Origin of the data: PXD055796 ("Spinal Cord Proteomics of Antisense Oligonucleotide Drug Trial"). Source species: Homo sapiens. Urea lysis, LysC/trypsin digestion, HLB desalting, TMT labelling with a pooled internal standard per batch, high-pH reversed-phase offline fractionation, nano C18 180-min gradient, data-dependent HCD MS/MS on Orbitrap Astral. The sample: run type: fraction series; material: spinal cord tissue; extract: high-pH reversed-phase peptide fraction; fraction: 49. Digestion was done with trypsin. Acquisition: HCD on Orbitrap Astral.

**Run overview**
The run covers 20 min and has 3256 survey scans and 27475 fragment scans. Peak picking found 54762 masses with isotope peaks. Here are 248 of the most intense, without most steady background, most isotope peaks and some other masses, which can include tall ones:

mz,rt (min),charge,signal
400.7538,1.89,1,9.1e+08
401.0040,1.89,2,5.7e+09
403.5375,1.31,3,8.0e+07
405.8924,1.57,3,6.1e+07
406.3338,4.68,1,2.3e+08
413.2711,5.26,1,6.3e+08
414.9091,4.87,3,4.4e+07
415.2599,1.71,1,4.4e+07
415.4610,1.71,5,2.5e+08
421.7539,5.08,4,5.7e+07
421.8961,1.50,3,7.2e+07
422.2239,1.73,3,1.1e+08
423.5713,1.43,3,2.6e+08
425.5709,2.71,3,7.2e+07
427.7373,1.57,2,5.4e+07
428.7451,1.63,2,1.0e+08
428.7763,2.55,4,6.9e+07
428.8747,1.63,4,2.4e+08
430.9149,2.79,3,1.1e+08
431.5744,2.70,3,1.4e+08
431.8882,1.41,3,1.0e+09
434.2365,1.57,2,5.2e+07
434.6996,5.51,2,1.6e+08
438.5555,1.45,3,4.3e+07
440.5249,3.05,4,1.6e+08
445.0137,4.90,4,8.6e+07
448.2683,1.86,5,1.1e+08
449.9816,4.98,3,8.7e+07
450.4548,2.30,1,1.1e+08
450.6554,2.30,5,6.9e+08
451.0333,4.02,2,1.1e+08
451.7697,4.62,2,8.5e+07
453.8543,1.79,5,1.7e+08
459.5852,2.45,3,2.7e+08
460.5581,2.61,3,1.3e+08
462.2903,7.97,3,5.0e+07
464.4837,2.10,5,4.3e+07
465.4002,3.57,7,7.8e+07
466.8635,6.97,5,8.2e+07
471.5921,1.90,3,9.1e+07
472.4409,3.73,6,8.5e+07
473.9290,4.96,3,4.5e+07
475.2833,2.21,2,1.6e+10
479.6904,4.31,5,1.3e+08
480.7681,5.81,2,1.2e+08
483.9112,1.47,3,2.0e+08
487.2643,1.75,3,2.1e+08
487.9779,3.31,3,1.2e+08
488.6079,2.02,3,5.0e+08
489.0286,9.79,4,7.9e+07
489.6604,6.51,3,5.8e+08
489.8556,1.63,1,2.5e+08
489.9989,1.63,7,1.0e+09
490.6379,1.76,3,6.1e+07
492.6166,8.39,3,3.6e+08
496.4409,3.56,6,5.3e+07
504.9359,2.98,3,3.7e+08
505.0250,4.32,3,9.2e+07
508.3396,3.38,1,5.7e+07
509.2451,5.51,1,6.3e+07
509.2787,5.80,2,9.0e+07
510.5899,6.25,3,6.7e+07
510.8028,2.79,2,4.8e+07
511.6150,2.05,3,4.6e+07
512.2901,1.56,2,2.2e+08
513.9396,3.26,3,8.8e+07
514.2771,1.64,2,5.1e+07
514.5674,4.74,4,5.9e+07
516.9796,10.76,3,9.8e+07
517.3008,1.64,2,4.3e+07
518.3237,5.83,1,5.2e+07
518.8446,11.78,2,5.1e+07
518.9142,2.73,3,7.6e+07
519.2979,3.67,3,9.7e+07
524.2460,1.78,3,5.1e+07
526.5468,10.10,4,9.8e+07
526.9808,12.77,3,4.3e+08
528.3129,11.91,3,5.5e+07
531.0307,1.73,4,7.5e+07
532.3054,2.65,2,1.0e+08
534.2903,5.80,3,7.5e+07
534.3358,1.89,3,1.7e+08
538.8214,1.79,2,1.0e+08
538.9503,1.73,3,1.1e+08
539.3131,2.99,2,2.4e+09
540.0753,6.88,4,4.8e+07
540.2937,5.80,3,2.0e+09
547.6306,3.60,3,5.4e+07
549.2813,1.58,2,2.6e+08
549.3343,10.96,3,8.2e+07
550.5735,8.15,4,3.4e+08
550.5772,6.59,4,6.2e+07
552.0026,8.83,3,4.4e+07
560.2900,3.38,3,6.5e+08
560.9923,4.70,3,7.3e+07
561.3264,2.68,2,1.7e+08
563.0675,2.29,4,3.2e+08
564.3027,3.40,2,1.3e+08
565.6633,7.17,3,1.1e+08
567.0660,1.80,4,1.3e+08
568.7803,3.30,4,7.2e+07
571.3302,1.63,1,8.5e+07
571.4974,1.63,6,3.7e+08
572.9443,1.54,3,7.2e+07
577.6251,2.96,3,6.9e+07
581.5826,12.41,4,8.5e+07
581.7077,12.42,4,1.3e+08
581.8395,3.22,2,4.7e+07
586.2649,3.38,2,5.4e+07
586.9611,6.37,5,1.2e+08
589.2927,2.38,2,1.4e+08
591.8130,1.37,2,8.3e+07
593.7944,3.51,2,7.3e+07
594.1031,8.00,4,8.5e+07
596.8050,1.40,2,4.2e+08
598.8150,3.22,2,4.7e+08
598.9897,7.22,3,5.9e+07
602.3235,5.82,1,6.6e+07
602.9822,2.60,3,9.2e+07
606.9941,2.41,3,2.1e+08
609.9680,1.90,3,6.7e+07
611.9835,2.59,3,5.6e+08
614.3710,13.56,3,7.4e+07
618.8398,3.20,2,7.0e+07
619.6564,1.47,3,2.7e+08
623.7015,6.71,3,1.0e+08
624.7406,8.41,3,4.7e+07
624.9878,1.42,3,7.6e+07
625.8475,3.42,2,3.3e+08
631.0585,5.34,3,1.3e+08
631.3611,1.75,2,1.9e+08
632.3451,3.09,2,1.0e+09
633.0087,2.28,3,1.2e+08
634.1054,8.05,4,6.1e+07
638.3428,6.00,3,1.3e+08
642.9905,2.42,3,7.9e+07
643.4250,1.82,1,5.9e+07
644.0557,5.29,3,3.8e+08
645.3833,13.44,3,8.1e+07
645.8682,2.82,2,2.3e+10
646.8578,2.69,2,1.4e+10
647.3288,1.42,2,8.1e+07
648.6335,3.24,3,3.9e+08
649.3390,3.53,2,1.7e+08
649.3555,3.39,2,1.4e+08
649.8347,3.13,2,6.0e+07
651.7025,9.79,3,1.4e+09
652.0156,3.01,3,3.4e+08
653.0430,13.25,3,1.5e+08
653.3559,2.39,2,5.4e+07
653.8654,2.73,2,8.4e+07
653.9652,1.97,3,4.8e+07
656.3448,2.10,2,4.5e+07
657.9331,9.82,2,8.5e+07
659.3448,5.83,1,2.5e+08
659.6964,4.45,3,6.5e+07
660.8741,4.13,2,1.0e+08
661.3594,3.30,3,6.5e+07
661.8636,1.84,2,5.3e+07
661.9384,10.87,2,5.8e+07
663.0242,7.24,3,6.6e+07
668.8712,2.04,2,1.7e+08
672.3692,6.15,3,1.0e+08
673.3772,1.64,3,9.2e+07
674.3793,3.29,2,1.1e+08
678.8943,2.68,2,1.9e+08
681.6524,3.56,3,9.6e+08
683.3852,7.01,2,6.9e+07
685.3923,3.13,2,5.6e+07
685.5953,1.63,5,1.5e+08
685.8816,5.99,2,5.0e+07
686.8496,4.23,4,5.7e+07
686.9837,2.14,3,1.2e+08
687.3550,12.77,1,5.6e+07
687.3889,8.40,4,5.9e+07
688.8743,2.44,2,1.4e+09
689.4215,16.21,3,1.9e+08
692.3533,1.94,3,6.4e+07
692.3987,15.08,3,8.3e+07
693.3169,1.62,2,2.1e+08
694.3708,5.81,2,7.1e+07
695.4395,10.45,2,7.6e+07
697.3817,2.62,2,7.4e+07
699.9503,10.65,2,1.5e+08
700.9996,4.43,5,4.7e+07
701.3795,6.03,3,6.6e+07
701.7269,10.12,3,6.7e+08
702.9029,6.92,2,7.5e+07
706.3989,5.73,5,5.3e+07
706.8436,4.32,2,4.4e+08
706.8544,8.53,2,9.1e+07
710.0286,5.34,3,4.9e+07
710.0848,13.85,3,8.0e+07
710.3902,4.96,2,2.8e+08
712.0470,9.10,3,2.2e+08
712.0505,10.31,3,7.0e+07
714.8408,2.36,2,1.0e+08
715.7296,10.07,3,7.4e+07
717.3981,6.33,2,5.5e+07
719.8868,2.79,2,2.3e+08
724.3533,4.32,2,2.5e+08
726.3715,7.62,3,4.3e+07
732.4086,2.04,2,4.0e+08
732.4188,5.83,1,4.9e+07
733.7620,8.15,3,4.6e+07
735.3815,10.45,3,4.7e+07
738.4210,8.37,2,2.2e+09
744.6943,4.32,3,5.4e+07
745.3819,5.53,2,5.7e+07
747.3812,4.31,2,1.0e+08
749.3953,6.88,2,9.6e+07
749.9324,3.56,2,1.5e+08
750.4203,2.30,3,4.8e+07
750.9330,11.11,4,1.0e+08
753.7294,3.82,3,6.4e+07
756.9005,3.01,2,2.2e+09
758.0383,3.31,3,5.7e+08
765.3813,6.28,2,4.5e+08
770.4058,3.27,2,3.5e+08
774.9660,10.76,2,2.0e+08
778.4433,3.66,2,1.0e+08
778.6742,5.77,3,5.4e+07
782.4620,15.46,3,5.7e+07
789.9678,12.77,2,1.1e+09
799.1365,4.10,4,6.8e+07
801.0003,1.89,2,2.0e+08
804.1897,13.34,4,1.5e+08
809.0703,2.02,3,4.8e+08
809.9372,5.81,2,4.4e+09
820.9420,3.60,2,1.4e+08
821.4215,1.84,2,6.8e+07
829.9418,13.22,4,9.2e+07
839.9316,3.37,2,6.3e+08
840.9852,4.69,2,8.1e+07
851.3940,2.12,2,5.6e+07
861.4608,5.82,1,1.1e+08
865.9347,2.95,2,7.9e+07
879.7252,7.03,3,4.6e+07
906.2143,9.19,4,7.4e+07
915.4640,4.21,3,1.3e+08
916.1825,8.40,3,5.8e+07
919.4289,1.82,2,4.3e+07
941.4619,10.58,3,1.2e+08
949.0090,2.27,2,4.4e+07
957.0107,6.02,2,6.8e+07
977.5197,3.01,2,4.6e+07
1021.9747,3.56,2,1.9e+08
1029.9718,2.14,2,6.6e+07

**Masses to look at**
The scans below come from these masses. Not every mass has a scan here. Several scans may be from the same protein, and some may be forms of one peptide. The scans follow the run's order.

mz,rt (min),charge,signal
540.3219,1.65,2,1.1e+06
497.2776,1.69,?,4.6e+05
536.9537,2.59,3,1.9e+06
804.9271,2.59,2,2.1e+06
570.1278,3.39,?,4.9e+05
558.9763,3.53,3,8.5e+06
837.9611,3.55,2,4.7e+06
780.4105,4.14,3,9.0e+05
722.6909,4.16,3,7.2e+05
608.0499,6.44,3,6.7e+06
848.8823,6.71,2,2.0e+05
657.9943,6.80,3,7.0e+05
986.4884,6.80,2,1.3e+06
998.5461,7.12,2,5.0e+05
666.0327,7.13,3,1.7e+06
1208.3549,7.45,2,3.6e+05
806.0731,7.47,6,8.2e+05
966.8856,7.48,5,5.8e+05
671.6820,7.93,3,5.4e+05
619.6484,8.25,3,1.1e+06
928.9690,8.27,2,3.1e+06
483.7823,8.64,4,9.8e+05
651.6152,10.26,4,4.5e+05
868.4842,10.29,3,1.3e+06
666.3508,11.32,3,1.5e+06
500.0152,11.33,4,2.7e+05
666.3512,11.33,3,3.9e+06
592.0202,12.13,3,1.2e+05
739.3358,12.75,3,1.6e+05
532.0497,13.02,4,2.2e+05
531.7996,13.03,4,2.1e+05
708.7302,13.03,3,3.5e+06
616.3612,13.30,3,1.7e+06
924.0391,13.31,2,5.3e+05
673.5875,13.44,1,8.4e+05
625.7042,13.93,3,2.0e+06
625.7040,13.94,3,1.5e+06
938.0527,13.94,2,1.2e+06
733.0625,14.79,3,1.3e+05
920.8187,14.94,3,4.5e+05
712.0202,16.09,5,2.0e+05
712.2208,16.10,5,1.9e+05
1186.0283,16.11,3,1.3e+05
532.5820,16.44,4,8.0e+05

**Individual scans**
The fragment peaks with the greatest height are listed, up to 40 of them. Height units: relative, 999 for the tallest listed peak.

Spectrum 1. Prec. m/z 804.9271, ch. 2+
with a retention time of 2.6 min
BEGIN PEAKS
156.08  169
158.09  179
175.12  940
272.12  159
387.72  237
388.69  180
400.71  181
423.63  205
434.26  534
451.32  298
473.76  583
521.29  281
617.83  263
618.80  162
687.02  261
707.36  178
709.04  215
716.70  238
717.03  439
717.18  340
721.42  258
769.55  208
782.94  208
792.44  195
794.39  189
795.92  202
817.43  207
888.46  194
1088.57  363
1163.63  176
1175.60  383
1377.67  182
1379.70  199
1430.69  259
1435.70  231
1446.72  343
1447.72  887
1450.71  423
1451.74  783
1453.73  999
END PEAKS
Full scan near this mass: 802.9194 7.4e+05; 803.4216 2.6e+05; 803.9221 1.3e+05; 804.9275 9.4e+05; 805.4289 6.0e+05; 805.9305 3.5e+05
Peak labels:
158.09 y1-NH3+
175.12 y1+
272.12 int(AAE)
434.26 b1+
521.29 b2+
721.42 b4+
792.44 b5+
795.92 p-H2O++
817.43 y8+
888.46 y9+
1088.57 y11+
1163.63 b9+
1175.60 y12+
Rank 1: [+304.2071]-ESLSAATAQAAER
Assignment confidence: 99%

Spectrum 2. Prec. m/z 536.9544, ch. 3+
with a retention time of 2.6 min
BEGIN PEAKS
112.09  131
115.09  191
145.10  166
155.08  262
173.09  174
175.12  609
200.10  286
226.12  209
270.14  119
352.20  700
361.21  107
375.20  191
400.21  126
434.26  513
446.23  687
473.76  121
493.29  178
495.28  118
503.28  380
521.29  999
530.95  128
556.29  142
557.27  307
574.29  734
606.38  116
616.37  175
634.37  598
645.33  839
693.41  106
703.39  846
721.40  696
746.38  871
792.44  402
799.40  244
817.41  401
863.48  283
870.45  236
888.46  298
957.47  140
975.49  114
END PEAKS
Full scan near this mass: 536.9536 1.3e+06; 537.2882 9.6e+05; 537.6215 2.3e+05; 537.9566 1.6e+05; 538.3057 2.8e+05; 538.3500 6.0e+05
Same neutral mass as scan 1, at another charge and at about the same time. Recurring here: scan 1's b1+, b2+, b4+, b5+, y1+, y8+ and y9+.
Peak labels:
112.09 Imm-R-NH3
145.10 int(AT-CO)
155.08 int(AT-H2O)
173.09 int(AT)
175.12 y1+
200.10 int(AQ)
375.20 y3+
400.21 y8-H2O++
434.26 b1+
446.23 y4+
493.29 a2+
503.28 b2-H2O+
521.29 b2+
530.95 p-H2O+++
556.29 y5-H2O+
557.27 y5-NH3+
574.29 y5+
606.38 a3+
616.37 b3-H2O+
634.37 b3+
645.33 y6+
693.41 a4+
703.39 b4-H2O+
721.40 b4+
746.38 y7+
792.44 b5+
799.40 y8-H2O+
817.41 y8+
863.48 b6+
870.45 y9-H2O+
888.46 y9+
957.47 y10-H2O+
975.49 y10+
Rank 1: [+304.2071]-ESLSAATAQAAER
Assignment confidence: 99%

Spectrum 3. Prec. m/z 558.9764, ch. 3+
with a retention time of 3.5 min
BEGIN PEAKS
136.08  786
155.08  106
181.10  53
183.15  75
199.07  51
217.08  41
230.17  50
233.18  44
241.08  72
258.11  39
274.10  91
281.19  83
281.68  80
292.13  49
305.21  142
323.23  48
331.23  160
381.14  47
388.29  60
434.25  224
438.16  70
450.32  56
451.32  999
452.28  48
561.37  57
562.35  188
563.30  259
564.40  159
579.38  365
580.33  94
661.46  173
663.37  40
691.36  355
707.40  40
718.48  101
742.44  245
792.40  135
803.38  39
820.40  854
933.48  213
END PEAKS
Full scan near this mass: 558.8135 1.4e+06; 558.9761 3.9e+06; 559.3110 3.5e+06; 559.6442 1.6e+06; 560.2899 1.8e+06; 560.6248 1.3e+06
Peak labels:
136.08 Imm-Y
258.11 int(EQ)
281.68 y2-NH3++
292.13 int(YQ)
305.21 whole tag
434.25 b1+
451.32 y1+
561.37 y2-H2O+
562.35 y2-NH3+
563.30 b2+
579.38 y2+
663.37 a3+
691.36 b3+
742.44 y3+
792.40 a4+
803.38 b4-NH3+
820.40 b4+
933.48 b5+
Rank 1: [+304.2071]-EEQELYQK[+304.2071]
Assignment confidence: 99%

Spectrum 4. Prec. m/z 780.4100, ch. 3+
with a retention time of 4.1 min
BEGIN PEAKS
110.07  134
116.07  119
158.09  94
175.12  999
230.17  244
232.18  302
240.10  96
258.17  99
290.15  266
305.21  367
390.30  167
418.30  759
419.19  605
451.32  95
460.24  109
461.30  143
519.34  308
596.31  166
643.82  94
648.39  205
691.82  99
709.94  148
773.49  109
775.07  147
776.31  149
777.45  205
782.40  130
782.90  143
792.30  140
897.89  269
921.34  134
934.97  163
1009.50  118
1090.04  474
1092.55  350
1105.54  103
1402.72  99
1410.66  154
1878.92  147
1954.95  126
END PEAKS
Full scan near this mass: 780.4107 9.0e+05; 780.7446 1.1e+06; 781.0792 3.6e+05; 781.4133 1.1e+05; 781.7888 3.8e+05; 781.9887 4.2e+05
Peak labels:
158.09 y1-NH3+
175.12 y1+
290.15 y2+
305.21 whole tag
390.30 a1+
418.30 b1+
419.19 y3+
519.34 b2+
648.39 b3+
709.94 b7++
782.40 y10++
782.90 y10++ isotope
792.30 y6+
921.34 y7+
Rank 1: [+304.2071]-ITEQPLK[+304.2071]EEEDEDR
Assignment confidence: 99%

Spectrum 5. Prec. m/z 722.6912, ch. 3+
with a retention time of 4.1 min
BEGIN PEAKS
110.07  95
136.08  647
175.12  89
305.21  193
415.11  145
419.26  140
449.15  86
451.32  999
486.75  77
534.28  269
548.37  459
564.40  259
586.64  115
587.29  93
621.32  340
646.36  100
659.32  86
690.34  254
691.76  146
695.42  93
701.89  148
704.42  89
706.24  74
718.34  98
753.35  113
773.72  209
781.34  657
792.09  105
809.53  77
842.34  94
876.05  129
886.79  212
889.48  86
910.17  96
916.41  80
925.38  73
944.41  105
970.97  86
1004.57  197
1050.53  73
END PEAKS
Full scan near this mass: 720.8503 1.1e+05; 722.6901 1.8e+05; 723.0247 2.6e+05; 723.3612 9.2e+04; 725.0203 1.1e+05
Peak labels:
136.08 Imm-Y
305.21 whole tag
419.26 b1+
451.32 y1+
534.28 b2+
564.40 y2+
621.32 b3+
753.35 a4+
781.34 b4+
916.41 a5+
944.41 b5+
Rank 1: [+304.2071]-NDSC[+57.0215]YQNDDSVLK[+304.2071]
Assignment confidence: 99%

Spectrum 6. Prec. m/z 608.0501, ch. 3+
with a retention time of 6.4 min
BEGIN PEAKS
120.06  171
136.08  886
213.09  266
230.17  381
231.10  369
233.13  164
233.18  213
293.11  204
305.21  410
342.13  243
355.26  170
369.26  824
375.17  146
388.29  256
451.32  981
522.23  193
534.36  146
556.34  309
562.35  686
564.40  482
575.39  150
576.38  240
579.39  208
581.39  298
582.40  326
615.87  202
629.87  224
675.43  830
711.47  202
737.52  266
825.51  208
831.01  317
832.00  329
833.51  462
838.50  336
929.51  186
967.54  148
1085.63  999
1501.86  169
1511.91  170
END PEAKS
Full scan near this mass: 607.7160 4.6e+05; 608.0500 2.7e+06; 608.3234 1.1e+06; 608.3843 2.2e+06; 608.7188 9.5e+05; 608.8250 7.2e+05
Peak labels:
136.08 Imm-Y
305.21 whole tag
369.26 b1++
375.17 int(PYN)
451.32 y1+
522.23 int(PYNF)
556.34 b4++
564.40 y2+
629.87 b5++
711.47 y3+
737.52 b1+
825.51 y4+
1085.63 y6+
Rank 1: [+304.2071]-K[+304.2071]PYNFLK[+304.2071]
Assignment confidence: 98%

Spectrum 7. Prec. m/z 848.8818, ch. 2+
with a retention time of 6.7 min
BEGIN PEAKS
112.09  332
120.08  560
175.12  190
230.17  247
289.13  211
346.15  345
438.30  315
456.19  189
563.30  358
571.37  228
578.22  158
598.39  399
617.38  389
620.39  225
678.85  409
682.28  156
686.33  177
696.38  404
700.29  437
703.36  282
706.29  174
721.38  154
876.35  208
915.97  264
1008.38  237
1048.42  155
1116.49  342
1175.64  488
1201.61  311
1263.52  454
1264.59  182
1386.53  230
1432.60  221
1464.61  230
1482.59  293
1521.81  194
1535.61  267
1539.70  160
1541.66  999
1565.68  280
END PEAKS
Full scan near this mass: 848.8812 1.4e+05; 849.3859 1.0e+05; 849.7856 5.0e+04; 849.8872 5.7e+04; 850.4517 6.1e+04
Peak labels:
112.09 Imm-R-NH3
120.08 Imm-F
175.12 y1+
289.13 y2-NH3+
563.30 b2+
682.28 y5-H2O+
700.29 y5+
703.36 b4-H2O+
721.38 b4+
1263.52 y10+
Rank 1: [+304.2071]-EEASFESC[+57.0215]FMR
Assignment confidence: 99%

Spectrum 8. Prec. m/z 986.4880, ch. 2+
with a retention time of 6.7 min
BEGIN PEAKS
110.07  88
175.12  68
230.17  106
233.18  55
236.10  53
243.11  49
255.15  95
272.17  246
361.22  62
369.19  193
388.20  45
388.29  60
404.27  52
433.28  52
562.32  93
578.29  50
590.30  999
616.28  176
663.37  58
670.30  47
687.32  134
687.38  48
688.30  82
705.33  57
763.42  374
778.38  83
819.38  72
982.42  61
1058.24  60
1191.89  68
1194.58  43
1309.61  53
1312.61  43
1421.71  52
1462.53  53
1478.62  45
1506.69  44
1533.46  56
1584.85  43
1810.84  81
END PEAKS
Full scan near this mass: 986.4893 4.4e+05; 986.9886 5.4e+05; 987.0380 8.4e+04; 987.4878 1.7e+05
Peak labels:
175.12 y1+
255.15 y2-NH3+
272.17 y2+
369.19 y3-NH3+
433.28 b1+
562.32 b2+
590.30 y5+
663.37 b3+
688.30 y6-NH3+
705.33 y6+
778.38 b4+
819.38 y7+
1194.58 y10+
1309.61 y11+
1421.71 b10-H2O+
Rank 1: [+304.2071]-QETDYVLNN[+0.9840]GFNPR
Assignment confidence: 99%

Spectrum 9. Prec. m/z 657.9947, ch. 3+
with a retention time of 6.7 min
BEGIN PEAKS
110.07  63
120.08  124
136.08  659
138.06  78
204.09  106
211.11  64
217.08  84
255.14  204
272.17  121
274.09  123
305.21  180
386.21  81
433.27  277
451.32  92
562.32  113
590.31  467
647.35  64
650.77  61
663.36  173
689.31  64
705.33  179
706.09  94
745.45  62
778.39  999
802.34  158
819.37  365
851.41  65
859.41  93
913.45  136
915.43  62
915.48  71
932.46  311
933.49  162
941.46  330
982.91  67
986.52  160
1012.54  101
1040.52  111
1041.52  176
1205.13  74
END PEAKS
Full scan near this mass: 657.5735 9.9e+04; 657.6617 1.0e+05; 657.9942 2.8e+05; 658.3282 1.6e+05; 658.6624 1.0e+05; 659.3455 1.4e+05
Same neutral mass as scan 8, in a different charge state and at about the same time. Shared peaks include scan 8's b1+, b2+, b3+, b4+, y2+, y5+, y6+ and y7+.
Peak labels:
120.08 Imm-F
136.08 Imm-Y
217.08 int(TD)
255.14 y2-NH3+
272.17 y2+
305.21 whole tag
386.21 y3+
433.27 b1+
562.32 b2+
590.31 y5+
663.36 b3+
705.33 y6+
778.39 b4+
802.34 y7-NH3+
819.37 y7+
913.45 a5+
915.43 y8-NH3+
932.46 y8+
941.46 b5+
1040.52 b6+
Rank 1: [+304.2071]-QETDYVLNN[+0.9840]GFNPR
Assignment confidence: 99%

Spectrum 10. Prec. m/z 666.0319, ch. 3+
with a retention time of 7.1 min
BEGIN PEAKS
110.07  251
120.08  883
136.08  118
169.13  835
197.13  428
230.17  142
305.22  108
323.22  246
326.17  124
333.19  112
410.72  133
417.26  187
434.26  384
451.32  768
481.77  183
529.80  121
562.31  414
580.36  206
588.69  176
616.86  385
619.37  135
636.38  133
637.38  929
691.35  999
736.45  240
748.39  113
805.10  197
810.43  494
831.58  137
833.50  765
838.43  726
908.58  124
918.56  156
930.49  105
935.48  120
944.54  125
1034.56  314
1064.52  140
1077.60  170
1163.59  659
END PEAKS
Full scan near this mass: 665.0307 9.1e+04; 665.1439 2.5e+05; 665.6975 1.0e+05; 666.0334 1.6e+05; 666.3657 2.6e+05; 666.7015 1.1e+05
Peak labels:
120.08 Imm-F
169.13 int(PV-CO)
197.13 int(PV)
305.22 whole tag
326.17 int(PVE)
417.26 y5++
434.26 b1+
451.32 y1+
481.77 y6++
562.31 b2+
580.36 y2+
619.37 y3-H2O+
637.38 y3+
691.35 b3+
736.45 y4+
810.43 a4+
833.50 y5+
838.43 b4+
935.48 b5+
944.54 y6-H2O+
1034.56 b6+
1163.59 b7+
Rank 1: [+304.2071]-EQEFPVEPVGEK[+304.2071]
Assignment confidence: 99%

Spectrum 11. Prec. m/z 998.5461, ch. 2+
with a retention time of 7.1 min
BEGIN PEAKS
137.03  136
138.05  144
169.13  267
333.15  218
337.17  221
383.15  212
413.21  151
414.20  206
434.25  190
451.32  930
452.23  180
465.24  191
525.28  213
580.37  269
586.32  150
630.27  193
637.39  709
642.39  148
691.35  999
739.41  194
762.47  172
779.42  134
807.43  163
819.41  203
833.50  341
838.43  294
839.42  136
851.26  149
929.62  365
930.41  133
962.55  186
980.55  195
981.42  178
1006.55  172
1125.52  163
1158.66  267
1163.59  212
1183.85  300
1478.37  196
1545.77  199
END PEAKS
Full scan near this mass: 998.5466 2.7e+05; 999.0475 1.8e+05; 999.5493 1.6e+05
The same neutral mass as scan 10, in a different charge state and at about the same time. Shared peaks include that scan's b1+, b3+, b4+, b7+, y1+, y2+, y3+ and y5+.
Peak labels:
434.25 b1+
451.32 y1+
580.37 y2+
637.39 y3+
691.35 b3+
833.50 y5+
838.43 b4+
962.55 y6+
1158.66 y8+
1163.59 b7+
1545.77 b11+
Rank 1: [+304.2071]-EQEFPVEPVGEK[+304.2071]
Assignment confidence: 99%

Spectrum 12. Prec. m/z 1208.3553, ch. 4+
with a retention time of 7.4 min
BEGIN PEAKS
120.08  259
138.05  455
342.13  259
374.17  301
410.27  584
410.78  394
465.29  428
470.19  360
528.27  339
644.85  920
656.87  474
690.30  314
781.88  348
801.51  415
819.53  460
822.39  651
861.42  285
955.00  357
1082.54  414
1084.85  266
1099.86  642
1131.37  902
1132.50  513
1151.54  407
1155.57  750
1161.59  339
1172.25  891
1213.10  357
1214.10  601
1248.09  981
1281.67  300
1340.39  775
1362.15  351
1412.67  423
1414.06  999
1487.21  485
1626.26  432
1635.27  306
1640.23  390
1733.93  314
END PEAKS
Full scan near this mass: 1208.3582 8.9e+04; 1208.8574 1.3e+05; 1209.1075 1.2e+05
Peak labels:
120.08 Imm-F
342.13 int(PDE)
374.17 int(ASSQ)
410.27 y5++
465.29 y6-H2O++
470.19 int(PDEQ)
644.85 y9++
801.51 y5-H2O+
819.53 y5+
955.00 b11++
1082.54 b14-H2O++
1161.59 b7+
1248.09 b17-H2O++
1362.15 b19++
Rank 1: [+304.2071]-HEEVSQFK[+304.2071]EEGDASEDSPLSSASSQAVTPDEQPTLGK[+304.2071] at M+1
Assignment confidence: 60%
Other candidates: none of these (40%)

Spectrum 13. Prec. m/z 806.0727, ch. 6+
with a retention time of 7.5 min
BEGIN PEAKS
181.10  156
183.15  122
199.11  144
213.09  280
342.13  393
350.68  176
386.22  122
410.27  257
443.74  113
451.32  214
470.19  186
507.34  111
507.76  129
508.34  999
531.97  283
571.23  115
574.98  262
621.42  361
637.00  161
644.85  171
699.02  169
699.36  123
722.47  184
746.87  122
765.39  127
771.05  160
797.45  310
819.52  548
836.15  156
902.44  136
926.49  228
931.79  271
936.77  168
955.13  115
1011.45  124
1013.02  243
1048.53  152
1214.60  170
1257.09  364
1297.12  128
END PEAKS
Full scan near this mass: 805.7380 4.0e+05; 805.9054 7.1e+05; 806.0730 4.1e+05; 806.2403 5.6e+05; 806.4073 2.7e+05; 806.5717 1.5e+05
Peak labels:
181.10 int(TP-H2O)
199.11 int(TP)
213.09 int(PD)
342.13 int(PDE)
350.68 b3++
410.27 y5++
443.74 b5++
451.32 y1+
470.19 int(PDEQ)
507.76 b6++
508.34 y2+
531.97 b8+++
574.98 b9+++
621.42 y3+
637.00 b11+++
644.85 y9++
699.02 b13+++
722.47 y4+
771.05 b15+++
797.45 b8++
819.52 y5+
926.49 b10++
1257.09 b17++
1297.12 b18-NH3++
Rank 1: [+304.2071]-HEEVSQFK[+304.2071]EEGDASEDSPLSSASSQAVTPDEQPTLGK[+304.2071] at M+2
Assignment confidence: 90%

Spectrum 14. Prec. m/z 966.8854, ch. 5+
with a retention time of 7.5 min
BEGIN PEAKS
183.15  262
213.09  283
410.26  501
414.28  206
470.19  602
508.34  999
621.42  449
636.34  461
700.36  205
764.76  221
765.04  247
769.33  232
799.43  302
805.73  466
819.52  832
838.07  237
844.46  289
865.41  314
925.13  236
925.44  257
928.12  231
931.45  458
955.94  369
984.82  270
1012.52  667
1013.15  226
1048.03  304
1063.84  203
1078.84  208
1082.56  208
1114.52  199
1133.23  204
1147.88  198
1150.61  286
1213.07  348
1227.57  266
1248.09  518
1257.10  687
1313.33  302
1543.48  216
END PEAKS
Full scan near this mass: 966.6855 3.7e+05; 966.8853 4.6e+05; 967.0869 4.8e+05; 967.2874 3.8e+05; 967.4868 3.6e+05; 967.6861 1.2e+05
Peak labels:
213.09 int(PD)
410.26 y5++
414.28 a1+
470.19 int(PDEQ)
508.34 y2+
621.42 y3+
636.34 y9-NH3++
700.36 b3+
799.43 b4+
819.52 y5+
844.46 y13++
1012.52 b12++
1048.03 b13++
1082.56 b14-H2O++
1114.52 b26+++
1150.61 y20-NH3++
1248.09 b17-H2O++
1257.10 b17++
Rank 1: [+304.2071]-HEEVSQFK[+304.2071]EEGDASEDSPLSSASSQAVTPDEQPTLGK[+304.2071] at M+1
Assignment confidence: 90%

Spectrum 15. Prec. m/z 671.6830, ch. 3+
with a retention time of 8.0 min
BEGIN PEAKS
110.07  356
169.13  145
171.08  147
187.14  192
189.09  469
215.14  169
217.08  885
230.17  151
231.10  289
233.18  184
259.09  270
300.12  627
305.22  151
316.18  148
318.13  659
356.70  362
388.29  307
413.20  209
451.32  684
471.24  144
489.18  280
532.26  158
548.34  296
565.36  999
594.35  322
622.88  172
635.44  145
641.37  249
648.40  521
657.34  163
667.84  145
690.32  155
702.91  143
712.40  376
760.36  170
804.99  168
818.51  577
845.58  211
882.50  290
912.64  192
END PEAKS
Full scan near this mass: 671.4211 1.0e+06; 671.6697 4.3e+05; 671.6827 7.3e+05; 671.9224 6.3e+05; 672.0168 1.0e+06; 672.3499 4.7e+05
Peak labels:
187.14 int(TI-CO)
189.09 a2+
215.14 int(TI)
217.08 b2+
231.10 int(ET)
259.09 int(EE)
300.12 b3-H2O+
316.18 int(TIT)
318.13 b3+
356.70 y3++
413.20 b4-H2O+
451.32 y1+
489.18 int(TEEE)
532.26 b5+
548.34 y2-NH3+
565.36 y2+
648.40 y3-CH4SO+
712.40 y3+
818.51 y5-CH4SO+
882.50 y5+
Rank 1: SETITEEELVGLM[+15.9949]NK[+304.2071]
Assignment confidence: 99%

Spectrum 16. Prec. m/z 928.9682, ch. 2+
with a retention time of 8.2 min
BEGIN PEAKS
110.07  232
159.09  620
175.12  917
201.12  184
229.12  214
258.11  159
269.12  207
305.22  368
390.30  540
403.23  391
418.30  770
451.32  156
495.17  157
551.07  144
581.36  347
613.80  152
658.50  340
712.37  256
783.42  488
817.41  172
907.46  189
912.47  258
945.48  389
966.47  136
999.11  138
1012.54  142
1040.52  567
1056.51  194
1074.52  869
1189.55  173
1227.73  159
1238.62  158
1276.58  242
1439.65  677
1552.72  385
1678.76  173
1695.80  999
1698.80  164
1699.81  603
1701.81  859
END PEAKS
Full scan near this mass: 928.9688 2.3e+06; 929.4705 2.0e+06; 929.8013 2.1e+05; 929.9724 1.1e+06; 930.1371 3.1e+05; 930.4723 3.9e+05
Peak labels:
159.09 Imm-W
175.12 y1+
201.12 int(VE-CO)
229.12 int(VE)
258.11 int(EQ)
305.22 whole tag
390.30 a1+
403.23 y3+
418.30 b1+
495.17 int(YSDE)
581.36 b2+
783.42 b4+
817.41 y6+
912.47 b5+
945.48 y7+
1040.52 b6+
1056.51 y8-H2O+
1074.52 y8+
1189.55 y9+
1276.58 y10+
1439.65 y11+
Rank 1: [+304.2071]-LYSDEQWVEVER
Assignment confidence: 99%

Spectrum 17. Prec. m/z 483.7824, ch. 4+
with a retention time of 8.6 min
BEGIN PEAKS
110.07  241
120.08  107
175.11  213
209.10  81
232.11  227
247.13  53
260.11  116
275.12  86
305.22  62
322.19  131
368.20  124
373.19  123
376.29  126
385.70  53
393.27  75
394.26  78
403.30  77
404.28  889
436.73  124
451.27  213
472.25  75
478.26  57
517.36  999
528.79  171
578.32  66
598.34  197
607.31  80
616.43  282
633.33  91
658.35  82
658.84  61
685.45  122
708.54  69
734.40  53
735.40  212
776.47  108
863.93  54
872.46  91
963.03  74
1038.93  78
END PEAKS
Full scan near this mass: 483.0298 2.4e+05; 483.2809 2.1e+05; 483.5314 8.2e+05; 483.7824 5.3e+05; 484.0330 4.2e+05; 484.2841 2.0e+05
Peak labels: no assignments
Rank 1: no confident match

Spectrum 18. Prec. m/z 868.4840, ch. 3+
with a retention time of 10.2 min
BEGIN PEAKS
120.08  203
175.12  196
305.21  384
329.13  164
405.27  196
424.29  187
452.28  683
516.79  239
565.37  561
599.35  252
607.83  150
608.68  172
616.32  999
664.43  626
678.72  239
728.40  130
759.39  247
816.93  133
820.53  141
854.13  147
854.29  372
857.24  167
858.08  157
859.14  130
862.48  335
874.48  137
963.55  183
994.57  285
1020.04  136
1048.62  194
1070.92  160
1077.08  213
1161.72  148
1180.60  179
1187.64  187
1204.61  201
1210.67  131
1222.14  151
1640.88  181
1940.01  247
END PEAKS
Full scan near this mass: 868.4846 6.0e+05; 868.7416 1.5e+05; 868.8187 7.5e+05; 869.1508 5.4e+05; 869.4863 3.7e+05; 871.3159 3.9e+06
Peak labels:
120.08 Imm-F
175.12 y1+
305.21 whole tag
329.13 int(PAC[+57.0215])
424.29 a1+
452.28 b1+
565.37 b2+
616.32 y5+
664.43 b3+
862.48 p-H2O+++
963.55 b6+
994.57 b12++
1020.04 y15++
1048.62 y6+
1180.60 b8+
1640.88 y11+
1940.01 y14+
Rank 1: [+304.2071]-FLVNGQC[+57.0215]GYVLK[+304.2071]PAC[+57.0215]LR
Assignment confidence: 99%

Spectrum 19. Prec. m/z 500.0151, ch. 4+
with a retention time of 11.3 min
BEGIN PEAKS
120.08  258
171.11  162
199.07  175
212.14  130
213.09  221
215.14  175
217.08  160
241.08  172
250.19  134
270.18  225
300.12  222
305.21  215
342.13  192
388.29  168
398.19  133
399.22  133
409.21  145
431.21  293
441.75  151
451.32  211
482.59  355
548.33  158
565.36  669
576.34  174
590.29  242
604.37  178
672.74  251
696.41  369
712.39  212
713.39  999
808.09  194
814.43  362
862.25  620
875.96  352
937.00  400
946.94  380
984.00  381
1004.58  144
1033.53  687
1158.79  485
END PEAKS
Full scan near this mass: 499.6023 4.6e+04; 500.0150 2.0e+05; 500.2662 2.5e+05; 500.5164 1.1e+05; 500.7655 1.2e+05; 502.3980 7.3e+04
Relative to scan 15, this peptide measures about 16.00 Da lighter. Recurring here: that scan's b2+, y1+ and y2+. Moved by the same mass: scan 15's y3+ to 696.41.
Peak labels:
199.07 b2-H2O+
217.08 b2+
270.18 int(LVG)
300.12 b3-H2O+
305.21 whole tag
431.21 b4+
451.32 y1+
548.33 y2-NH3+
565.36 y2+
604.37 y8++
696.41 y3+
Rank 1: SETITEEELVGLMNK[+304.2071]
Assignment confidence: 90%

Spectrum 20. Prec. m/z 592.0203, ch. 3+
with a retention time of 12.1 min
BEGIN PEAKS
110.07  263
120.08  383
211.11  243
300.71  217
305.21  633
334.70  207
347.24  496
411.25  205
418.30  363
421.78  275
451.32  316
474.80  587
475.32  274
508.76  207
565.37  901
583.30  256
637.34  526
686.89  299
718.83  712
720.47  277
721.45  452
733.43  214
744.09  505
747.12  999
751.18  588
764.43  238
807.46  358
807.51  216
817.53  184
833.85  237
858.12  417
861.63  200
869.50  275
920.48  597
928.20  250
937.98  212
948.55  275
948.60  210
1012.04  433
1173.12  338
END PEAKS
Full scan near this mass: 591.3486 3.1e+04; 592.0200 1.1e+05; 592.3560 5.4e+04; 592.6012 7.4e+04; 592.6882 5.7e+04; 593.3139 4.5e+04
Peak labels:
120.08 Imm-F
305.21 whole tag
418.30 b1+
451.32 y1+
565.37 b2+
721.45 b4+
948.60 b6+
Rank 1: [+304.2071]-LFVGNLNFNK[+304.2071]
Assignment confidence: 98%

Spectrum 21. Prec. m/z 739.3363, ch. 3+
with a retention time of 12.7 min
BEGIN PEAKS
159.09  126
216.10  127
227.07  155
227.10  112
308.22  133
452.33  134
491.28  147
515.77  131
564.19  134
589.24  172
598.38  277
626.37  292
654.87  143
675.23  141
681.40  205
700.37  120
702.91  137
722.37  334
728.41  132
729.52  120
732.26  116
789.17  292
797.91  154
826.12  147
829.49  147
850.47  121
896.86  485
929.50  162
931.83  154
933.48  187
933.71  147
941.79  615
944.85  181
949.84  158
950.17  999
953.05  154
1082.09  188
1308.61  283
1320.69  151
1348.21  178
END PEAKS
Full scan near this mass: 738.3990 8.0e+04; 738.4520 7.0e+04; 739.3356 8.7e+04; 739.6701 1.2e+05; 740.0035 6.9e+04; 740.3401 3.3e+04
Peak labels:
159.09 Imm-W
227.07 b2-H2O+
515.77 y10++
675.23 b6+
933.48 y9+
Rank 1: [+42.0106]-SDPEM[+15.9949]GWVPEPPTMTLGASR
Assignment confidence: 60%
Other candidates: none of these (40%)

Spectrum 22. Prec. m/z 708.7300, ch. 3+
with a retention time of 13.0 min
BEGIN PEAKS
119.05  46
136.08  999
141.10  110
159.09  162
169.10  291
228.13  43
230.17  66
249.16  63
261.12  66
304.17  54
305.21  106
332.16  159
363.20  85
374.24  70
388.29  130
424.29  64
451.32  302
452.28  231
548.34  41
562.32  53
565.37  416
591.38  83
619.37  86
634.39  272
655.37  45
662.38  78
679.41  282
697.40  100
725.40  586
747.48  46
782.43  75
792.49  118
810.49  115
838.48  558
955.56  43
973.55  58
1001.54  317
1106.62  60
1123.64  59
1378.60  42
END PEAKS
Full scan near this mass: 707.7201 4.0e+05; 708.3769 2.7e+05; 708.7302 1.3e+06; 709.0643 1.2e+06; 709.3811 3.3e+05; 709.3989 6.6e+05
Peak labels:
136.08 Imm-Y
141.10 int(PA-CO)
169.10 int(PA)
228.13 int(LN)
261.12 int(YP)
305.21 whole tag
332.16 int(YPA)
424.29 a1+
451.32 y1+
452.28 b1+
548.34 y2-NH3+
562.32 y7++
565.37 b2+
662.38 y3-NH3+
679.41 y3+
697.40 a3+
725.40 b3+
792.49 y4+
810.49 a4+
838.48 b4+
973.55 a5+
1001.54 b5+
1106.62 y7-NH3+
1123.64 y7+
Rank 1: [+304.2071]-FIC[+57.0215]IYPAYLNNK[+304.2071]
Assignment confidence: 99%

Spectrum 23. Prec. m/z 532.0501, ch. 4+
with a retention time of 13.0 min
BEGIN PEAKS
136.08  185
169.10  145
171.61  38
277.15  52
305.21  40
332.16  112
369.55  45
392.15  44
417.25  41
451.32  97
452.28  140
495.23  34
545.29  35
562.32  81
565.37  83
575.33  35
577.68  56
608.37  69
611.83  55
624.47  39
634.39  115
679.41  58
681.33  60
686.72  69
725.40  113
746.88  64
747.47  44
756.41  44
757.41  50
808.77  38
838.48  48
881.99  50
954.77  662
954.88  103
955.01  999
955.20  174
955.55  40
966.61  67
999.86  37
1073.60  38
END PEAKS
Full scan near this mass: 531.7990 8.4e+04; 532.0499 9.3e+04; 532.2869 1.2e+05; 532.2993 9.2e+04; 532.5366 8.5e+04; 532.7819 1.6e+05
Peak labels:
136.08 Imm-Y
305.21 whole tag
451.32 y1+
452.28 b1+
562.32 y7++
565.37 b2+
679.41 y3+
725.40 b3+
838.48 b4+
955.55 y5+
Rank 1: [+304.2071]-FIC[+57.0215]IYPAYLNNK[+304.2071] at M+1
Assignment confidence: 99%

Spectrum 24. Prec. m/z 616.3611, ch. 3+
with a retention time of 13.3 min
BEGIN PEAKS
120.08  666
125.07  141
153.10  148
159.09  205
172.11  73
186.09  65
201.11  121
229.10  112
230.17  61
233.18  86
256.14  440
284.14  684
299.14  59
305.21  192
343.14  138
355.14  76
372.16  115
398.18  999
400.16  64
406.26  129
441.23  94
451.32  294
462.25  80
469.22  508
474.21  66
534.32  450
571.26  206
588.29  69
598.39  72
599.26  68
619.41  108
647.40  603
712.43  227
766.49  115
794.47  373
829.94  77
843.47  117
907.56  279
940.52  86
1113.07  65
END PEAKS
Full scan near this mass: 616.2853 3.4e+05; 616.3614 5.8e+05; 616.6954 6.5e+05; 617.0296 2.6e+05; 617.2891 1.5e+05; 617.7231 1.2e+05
Peak labels:
120.08 Imm-F
201.11 int(PM-CO)
229.10 int(PM)
305.21 whole tag
343.14 int(PMN)
406.26 b1+
451.32 y1+
462.25 y5-NH3++
534.32 b2+
598.39 y2+
619.41 a3+
647.40 b3+
712.43 y3+
794.47 b4+
843.47 y4+
907.56 b5+
940.52 y5+
Rank 1: [+304.2071]-TQIFLPMNFK[+304.2071]
Assignment confidence: 99%

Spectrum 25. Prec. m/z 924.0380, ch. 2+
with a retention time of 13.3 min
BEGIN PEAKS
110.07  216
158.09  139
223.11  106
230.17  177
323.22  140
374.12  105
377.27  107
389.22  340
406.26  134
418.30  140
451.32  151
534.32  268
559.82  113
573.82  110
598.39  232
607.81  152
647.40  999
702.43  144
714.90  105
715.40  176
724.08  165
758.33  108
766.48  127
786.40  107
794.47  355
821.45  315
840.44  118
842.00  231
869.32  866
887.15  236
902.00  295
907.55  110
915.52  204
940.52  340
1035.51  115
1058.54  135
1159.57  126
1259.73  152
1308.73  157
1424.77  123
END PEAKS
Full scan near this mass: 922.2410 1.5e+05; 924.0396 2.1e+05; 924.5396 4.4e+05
The same neutral mass as scan 24, in a different charge state and at about the same time. The peaks in common include scan 24's b1+, b2+, b3+, b4+, b5+, y1+, y2+ and y5+.
Peak labels:
389.22 int(QIF)
406.26 b1+
451.32 y1+
534.32 b2+
598.39 y2+
647.40 b3+
794.47 b4+
907.55 b5+
915.52 p-NH3++
940.52 y5+
1424.77 y9-NH3+
Rank 1: [+304.2071]-TQIFLPMNFK[+304.2071]
Assignment confidence: 99%

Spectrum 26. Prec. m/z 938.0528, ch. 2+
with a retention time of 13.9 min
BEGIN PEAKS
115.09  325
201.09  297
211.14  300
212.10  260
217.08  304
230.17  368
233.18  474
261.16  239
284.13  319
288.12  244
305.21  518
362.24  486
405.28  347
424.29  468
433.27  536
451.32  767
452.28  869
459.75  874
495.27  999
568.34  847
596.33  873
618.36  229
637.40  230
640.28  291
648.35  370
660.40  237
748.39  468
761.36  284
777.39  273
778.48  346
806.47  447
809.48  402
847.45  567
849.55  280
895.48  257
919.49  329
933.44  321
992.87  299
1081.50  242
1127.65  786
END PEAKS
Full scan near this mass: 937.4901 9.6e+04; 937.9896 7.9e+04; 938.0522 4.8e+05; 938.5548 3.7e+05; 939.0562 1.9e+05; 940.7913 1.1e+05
Peak labels:
305.21 whole tag
362.24 b1+
405.28 a2+
433.27 b2+
451.32 y1+
568.34 a3+
596.33 b3+
637.40 y2+
806.47 b5+
809.48 y4+
Rank 1: [+304.2071]-GAYPIIFTAWK[+304.2071]
Assignment confidence: 99%

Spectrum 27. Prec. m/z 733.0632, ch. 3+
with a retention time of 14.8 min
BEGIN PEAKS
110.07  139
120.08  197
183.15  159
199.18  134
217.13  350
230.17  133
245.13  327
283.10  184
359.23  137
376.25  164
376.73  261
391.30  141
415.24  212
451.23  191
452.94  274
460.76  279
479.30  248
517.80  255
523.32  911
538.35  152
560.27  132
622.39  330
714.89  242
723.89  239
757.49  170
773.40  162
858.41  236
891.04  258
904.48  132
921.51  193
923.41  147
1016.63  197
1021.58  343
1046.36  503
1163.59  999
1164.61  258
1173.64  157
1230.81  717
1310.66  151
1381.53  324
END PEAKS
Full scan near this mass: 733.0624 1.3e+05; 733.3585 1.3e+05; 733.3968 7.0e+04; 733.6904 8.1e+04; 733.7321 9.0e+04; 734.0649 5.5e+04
Peak labels:
120.08 Imm-F
376.25 b1+
451.23 y7-H2O++
523.32 b2+
622.39 b3+
904.48 b6-NH3+
921.51 b6+
1163.59 y9+
Rank 1: [+304.2071]-AFVGNQLPFIGFTYYR
Assignment confidence: 90%

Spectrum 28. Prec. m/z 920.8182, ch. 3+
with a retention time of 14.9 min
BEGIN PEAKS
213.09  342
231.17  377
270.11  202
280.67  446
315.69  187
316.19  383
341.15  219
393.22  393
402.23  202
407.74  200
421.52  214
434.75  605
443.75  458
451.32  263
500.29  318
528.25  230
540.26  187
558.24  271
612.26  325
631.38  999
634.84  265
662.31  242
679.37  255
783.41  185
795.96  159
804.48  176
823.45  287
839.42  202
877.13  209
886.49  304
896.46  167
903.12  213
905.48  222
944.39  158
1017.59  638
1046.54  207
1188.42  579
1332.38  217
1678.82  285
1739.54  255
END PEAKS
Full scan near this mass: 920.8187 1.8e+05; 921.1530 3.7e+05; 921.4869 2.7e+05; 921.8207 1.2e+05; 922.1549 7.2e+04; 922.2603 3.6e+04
Peak labels:
231.17 y2+
631.38 b4+
886.49 b7-H2O+
1017.59 b8+
Rank 1: [+304.2071]-TGPAATTLPDGAAAESLVESSEVAVI
Assignment confidence: 60%
Other candidates: none of these (40%)

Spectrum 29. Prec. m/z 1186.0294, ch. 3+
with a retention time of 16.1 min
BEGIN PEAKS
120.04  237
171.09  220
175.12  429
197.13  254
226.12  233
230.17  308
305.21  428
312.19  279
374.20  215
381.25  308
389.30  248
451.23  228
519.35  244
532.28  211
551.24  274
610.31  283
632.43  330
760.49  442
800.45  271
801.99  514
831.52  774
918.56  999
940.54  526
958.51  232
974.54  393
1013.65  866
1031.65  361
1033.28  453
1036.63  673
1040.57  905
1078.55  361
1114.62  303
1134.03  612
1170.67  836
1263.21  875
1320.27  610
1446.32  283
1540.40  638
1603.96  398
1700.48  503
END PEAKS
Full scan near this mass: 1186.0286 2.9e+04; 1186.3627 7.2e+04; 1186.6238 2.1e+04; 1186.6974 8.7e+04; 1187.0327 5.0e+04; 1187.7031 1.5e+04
Peak labels:
175.12 y1+
197.13 int(PV)
226.12 int(PQ)
305.21 whole tag
519.35 b2+
632.43 b3+
760.49 b4+
801.99 y11++
831.52 b5+
918.56 b6+
974.54 y8+
1013.65 b7-H2O+
1031.65 b7+
1170.67 y10+
1263.21 y19++
Rank 1: [+304.2071]-TILQASLPQNDIEILK[+304.2071]PVNMLLSIQR
Assignment confidence: 90%

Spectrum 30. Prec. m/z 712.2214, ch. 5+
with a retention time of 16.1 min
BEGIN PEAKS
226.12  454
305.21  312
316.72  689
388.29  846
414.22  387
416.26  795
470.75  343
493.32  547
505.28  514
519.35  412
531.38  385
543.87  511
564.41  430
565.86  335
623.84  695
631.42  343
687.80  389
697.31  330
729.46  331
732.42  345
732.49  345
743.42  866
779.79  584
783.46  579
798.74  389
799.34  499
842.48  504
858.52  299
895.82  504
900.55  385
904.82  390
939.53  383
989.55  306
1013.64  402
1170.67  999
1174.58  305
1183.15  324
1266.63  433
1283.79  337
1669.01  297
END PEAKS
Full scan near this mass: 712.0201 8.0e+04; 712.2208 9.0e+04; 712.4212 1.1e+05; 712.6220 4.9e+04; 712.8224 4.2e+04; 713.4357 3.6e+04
Peak labels:
305.21 whole tag
416.26 y3+
519.35 b2+
697.31 int(PQNDIE)
729.46 y6+
842.48 y19+++
858.52 y12++
900.55 b6-H2O+
1013.64 b7-H2O+
1170.67 y10+
Rank 1: [+304.2071]-TILQASLPQNDIEILK[+304.2071]PVNMLLSIQR at M+1
Assignment confidence: 60%
Other candidates: none of these (40%)

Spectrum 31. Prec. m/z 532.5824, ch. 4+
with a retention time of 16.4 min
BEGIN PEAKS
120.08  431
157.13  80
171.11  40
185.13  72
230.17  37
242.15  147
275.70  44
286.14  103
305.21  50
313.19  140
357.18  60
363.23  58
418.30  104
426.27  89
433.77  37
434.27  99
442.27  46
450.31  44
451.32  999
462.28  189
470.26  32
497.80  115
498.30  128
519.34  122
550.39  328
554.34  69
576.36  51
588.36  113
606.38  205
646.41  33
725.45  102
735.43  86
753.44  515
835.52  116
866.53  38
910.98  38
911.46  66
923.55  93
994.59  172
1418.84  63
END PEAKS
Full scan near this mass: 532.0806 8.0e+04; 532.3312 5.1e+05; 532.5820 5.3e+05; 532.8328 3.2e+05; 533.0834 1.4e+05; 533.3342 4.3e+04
Peak labels:
120.08 Imm-F
157.13 int(AI-CO)
171.11 int(IG)
185.13 int(AI)
242.15 int(IGA)
275.70 y2++
286.14 int(IGD)
305.21 whole tag
313.19 int(GAIA)
357.18 int(AIGD)
418.30 b1+
451.32 y1+
519.34 b2+
550.39 y2+
588.36 b3-H2O+
606.38 b3+
725.45 a4+
735.43 b4-H2O+
753.44 b4+
835.52 y5+
866.53 b5+
923.55 b6+
994.59 b7+
Rank 1: [+304.2071]-LTSFIGAIAIGDLVK[+304.2071] at M+1
Assignment confidence: 99%

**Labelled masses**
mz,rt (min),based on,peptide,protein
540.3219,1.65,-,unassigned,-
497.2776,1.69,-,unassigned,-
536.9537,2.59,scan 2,[+304.2071]-ESLSAATAQAAER,VPS13C
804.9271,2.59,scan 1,[+304.2071]-ESLSAATAQAAER,VPS13C
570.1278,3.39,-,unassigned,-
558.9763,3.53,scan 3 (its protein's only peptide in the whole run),[+304.2071]-EEQELYQK[+304.2071],MYO6 (rests on one peptide)
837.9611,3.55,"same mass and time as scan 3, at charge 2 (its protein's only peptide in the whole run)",[+304.2071]-EEQELYQK[+304.2071],MYO6 (rests on one peptide)
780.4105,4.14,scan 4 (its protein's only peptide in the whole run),[+304.2071]-ITEQPLK[+304.2071]EEEDEDR,ERMN (rests on one peptide)
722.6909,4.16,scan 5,[+304.2071]-NDSC[+57.0215]YQNDDSVLK[+304.2071],IPO5
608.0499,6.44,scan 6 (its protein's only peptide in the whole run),[+304.2071]-K[+304.2071]PYNFLK[+304.2071],C8A (rests on one peptide)
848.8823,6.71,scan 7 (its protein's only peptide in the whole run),[+304.2071]-EEASFESC[+57.0215]FMR,SYT12 (rests on one peptide)
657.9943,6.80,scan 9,[+304.2071]-QETDYVLNN[+0.9840]GFNPR,PLCD3
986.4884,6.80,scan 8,[+304.2071]-QETDYVLNN[+0.9840]GFNPR,PLCD3
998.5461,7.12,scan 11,[+304.2071]-EQEFPVEPVGEK[+304.2071],ROCK2
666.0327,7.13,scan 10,[+304.2071]-EQEFPVEPVGEK[+304.2071],ROCK2
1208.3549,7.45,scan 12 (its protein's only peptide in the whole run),[+304.2071]-HEEVSQFK[+304.2071]EEGDASEDSPLSSASSQAVTPDEQPTLGK[+304.2071] at M+1 (uncertain),"ERMN, if the peptide is right (rests on one peptide)"
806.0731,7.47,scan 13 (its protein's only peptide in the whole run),[+304.2071]-HEEVSQFK[+304.2071]EEGDASEDSPLSSASSQAVTPDEQPTLGK[+304.2071] at M+2,ERMN (rests on one peptide)
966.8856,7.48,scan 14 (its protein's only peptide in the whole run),[+304.2071]-HEEVSQFK[+304.2071]EEGDASEDSPLSSASSQAVTPDEQPTLGK[+304.2071] at M+1,ERMN (rests on one peptide)
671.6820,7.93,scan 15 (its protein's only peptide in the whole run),SETITEEELVGLM[+15.9949]NK[+304.2071],CBR1 (rests on one peptide)
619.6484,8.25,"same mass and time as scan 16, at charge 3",[+304.2071]-LYSDEQWVEVER,CPNE6
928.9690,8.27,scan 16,[+304.2071]-LYSDEQWVEVER,CPNE6
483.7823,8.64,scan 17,unassigned,-
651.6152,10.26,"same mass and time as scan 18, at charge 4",[+304.2071]-FLVNGQC[+57.0215]GYVLK[+304.2071]PAC[+57.0215]LR,PLCD3
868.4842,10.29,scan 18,[+304.2071]-FLVNGQC[+57.0215]GYVLK[+304.2071]PAC[+57.0215]LR,PLCD3
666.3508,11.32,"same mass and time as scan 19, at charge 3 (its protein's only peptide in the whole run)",SETITEEELVGLMNK[+304.2071],CBR1 (rests on one peptide)
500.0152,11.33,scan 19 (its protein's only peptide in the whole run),SETITEEELVGLMNK[+304.2071],CBR1 (rests on one peptide)
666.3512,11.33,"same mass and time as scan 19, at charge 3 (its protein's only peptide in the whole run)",SETITEEELVGLMNK[+304.2071],CBR1 (rests on one peptide)
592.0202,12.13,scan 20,[+304.2071]-LFVGNLNFNK[+304.2071],NCL
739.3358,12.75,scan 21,[+42.0106]-SDPEM[+15.9949]GWVPEPPTMTLGASR (uncertain),"CPNE6, if the peptide is right"
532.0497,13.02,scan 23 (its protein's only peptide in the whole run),[+304.2071]-FIC[+57.0215]IYPAYLNNK[+304.2071] at M+1,SRP19 (rests on one peptide)
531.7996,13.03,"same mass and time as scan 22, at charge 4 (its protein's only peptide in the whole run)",[+304.2071]-FIC[+57.0215]IYPAYLNNK[+304.2071],SRP19 (rests on one peptide)
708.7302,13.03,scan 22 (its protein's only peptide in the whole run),[+304.2071]-FIC[+57.0215]IYPAYLNNK[+304.2071],SRP19 (rests on one peptide)
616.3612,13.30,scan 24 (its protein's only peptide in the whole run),[+304.2071]-TQIFLPMNFK[+304.2071],ART3 (rests on one peptide)
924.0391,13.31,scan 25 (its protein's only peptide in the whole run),[+304.2071]-TQIFLPMNFK[+304.2071],ART3 (rests on one peptide)
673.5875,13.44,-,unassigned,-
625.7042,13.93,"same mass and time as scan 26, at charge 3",[+304.2071]-GAYPIIFTAWK[+304.2071],ARMC6
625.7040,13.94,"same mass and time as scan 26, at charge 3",[+304.2071]-GAYPIIFTAWK[+304.2071],ARMC6
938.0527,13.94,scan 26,[+304.2071]-GAYPIIFTAWK[+304.2071],ARMC6
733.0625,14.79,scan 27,[+304.2071]-AFVGNQLPFIGFTYYR,ROCK2
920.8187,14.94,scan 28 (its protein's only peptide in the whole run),[+304.2071]-TGPAATTLPDGAAAESLVESSEVAVI (uncertain),"P4HB, if the peptide is right (rests on one peptide)"
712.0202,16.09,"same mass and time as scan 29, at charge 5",[+304.2071]-TILQASLPQNDIEILK[+304.2071]PVNMLLSIQR,VPS13C
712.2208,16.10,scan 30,[+304.2071]-TILQASLPQNDIEILK[+304.2071]PVNMLLSIQR at M+1 (uncertain),"VPS13C, if the peptide is right"
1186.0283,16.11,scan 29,[+304.2071]-TILQASLPQNDIEILK[+304.2071]PVNMLLSIQR,VPS13C
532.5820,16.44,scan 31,[+304.2071]-LTSFIGAIAIGDLVK[+304.2071] at M+1,CCT2

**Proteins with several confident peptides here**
- Scans 1, 2 and 29: 2 peptides of Intermembrane lipid transfer protein VPS13C (VPS13C, Q709C8). These scans cover residues 1212-1224 and 1819-1844 of its 3753 residues. Scan 30 may belong here too.
- Scans 4, 13 and 14: 2 peptides of Ermin (ERMN, Q8TAM6). These scans cover residues 134-147 and 210-246 of its 284 residues. Scan 12 may belong here too.
- Scans 8, 9 and 18: 2 peptides of 1-phosphatidylinositol 4,5-bisphosphate phosphodiesterase delta-3 (PLCD3, Q8N3E9). These scans cover residues 628-644 and 702-715 of its 789 residues.
- Scans 10, 11 and 27: 2 peptides of Rho-associated protein kinase 2 (ROCK2, O75116). These scans cover residues 402-417 and 1241-1252 of its 1388 residues.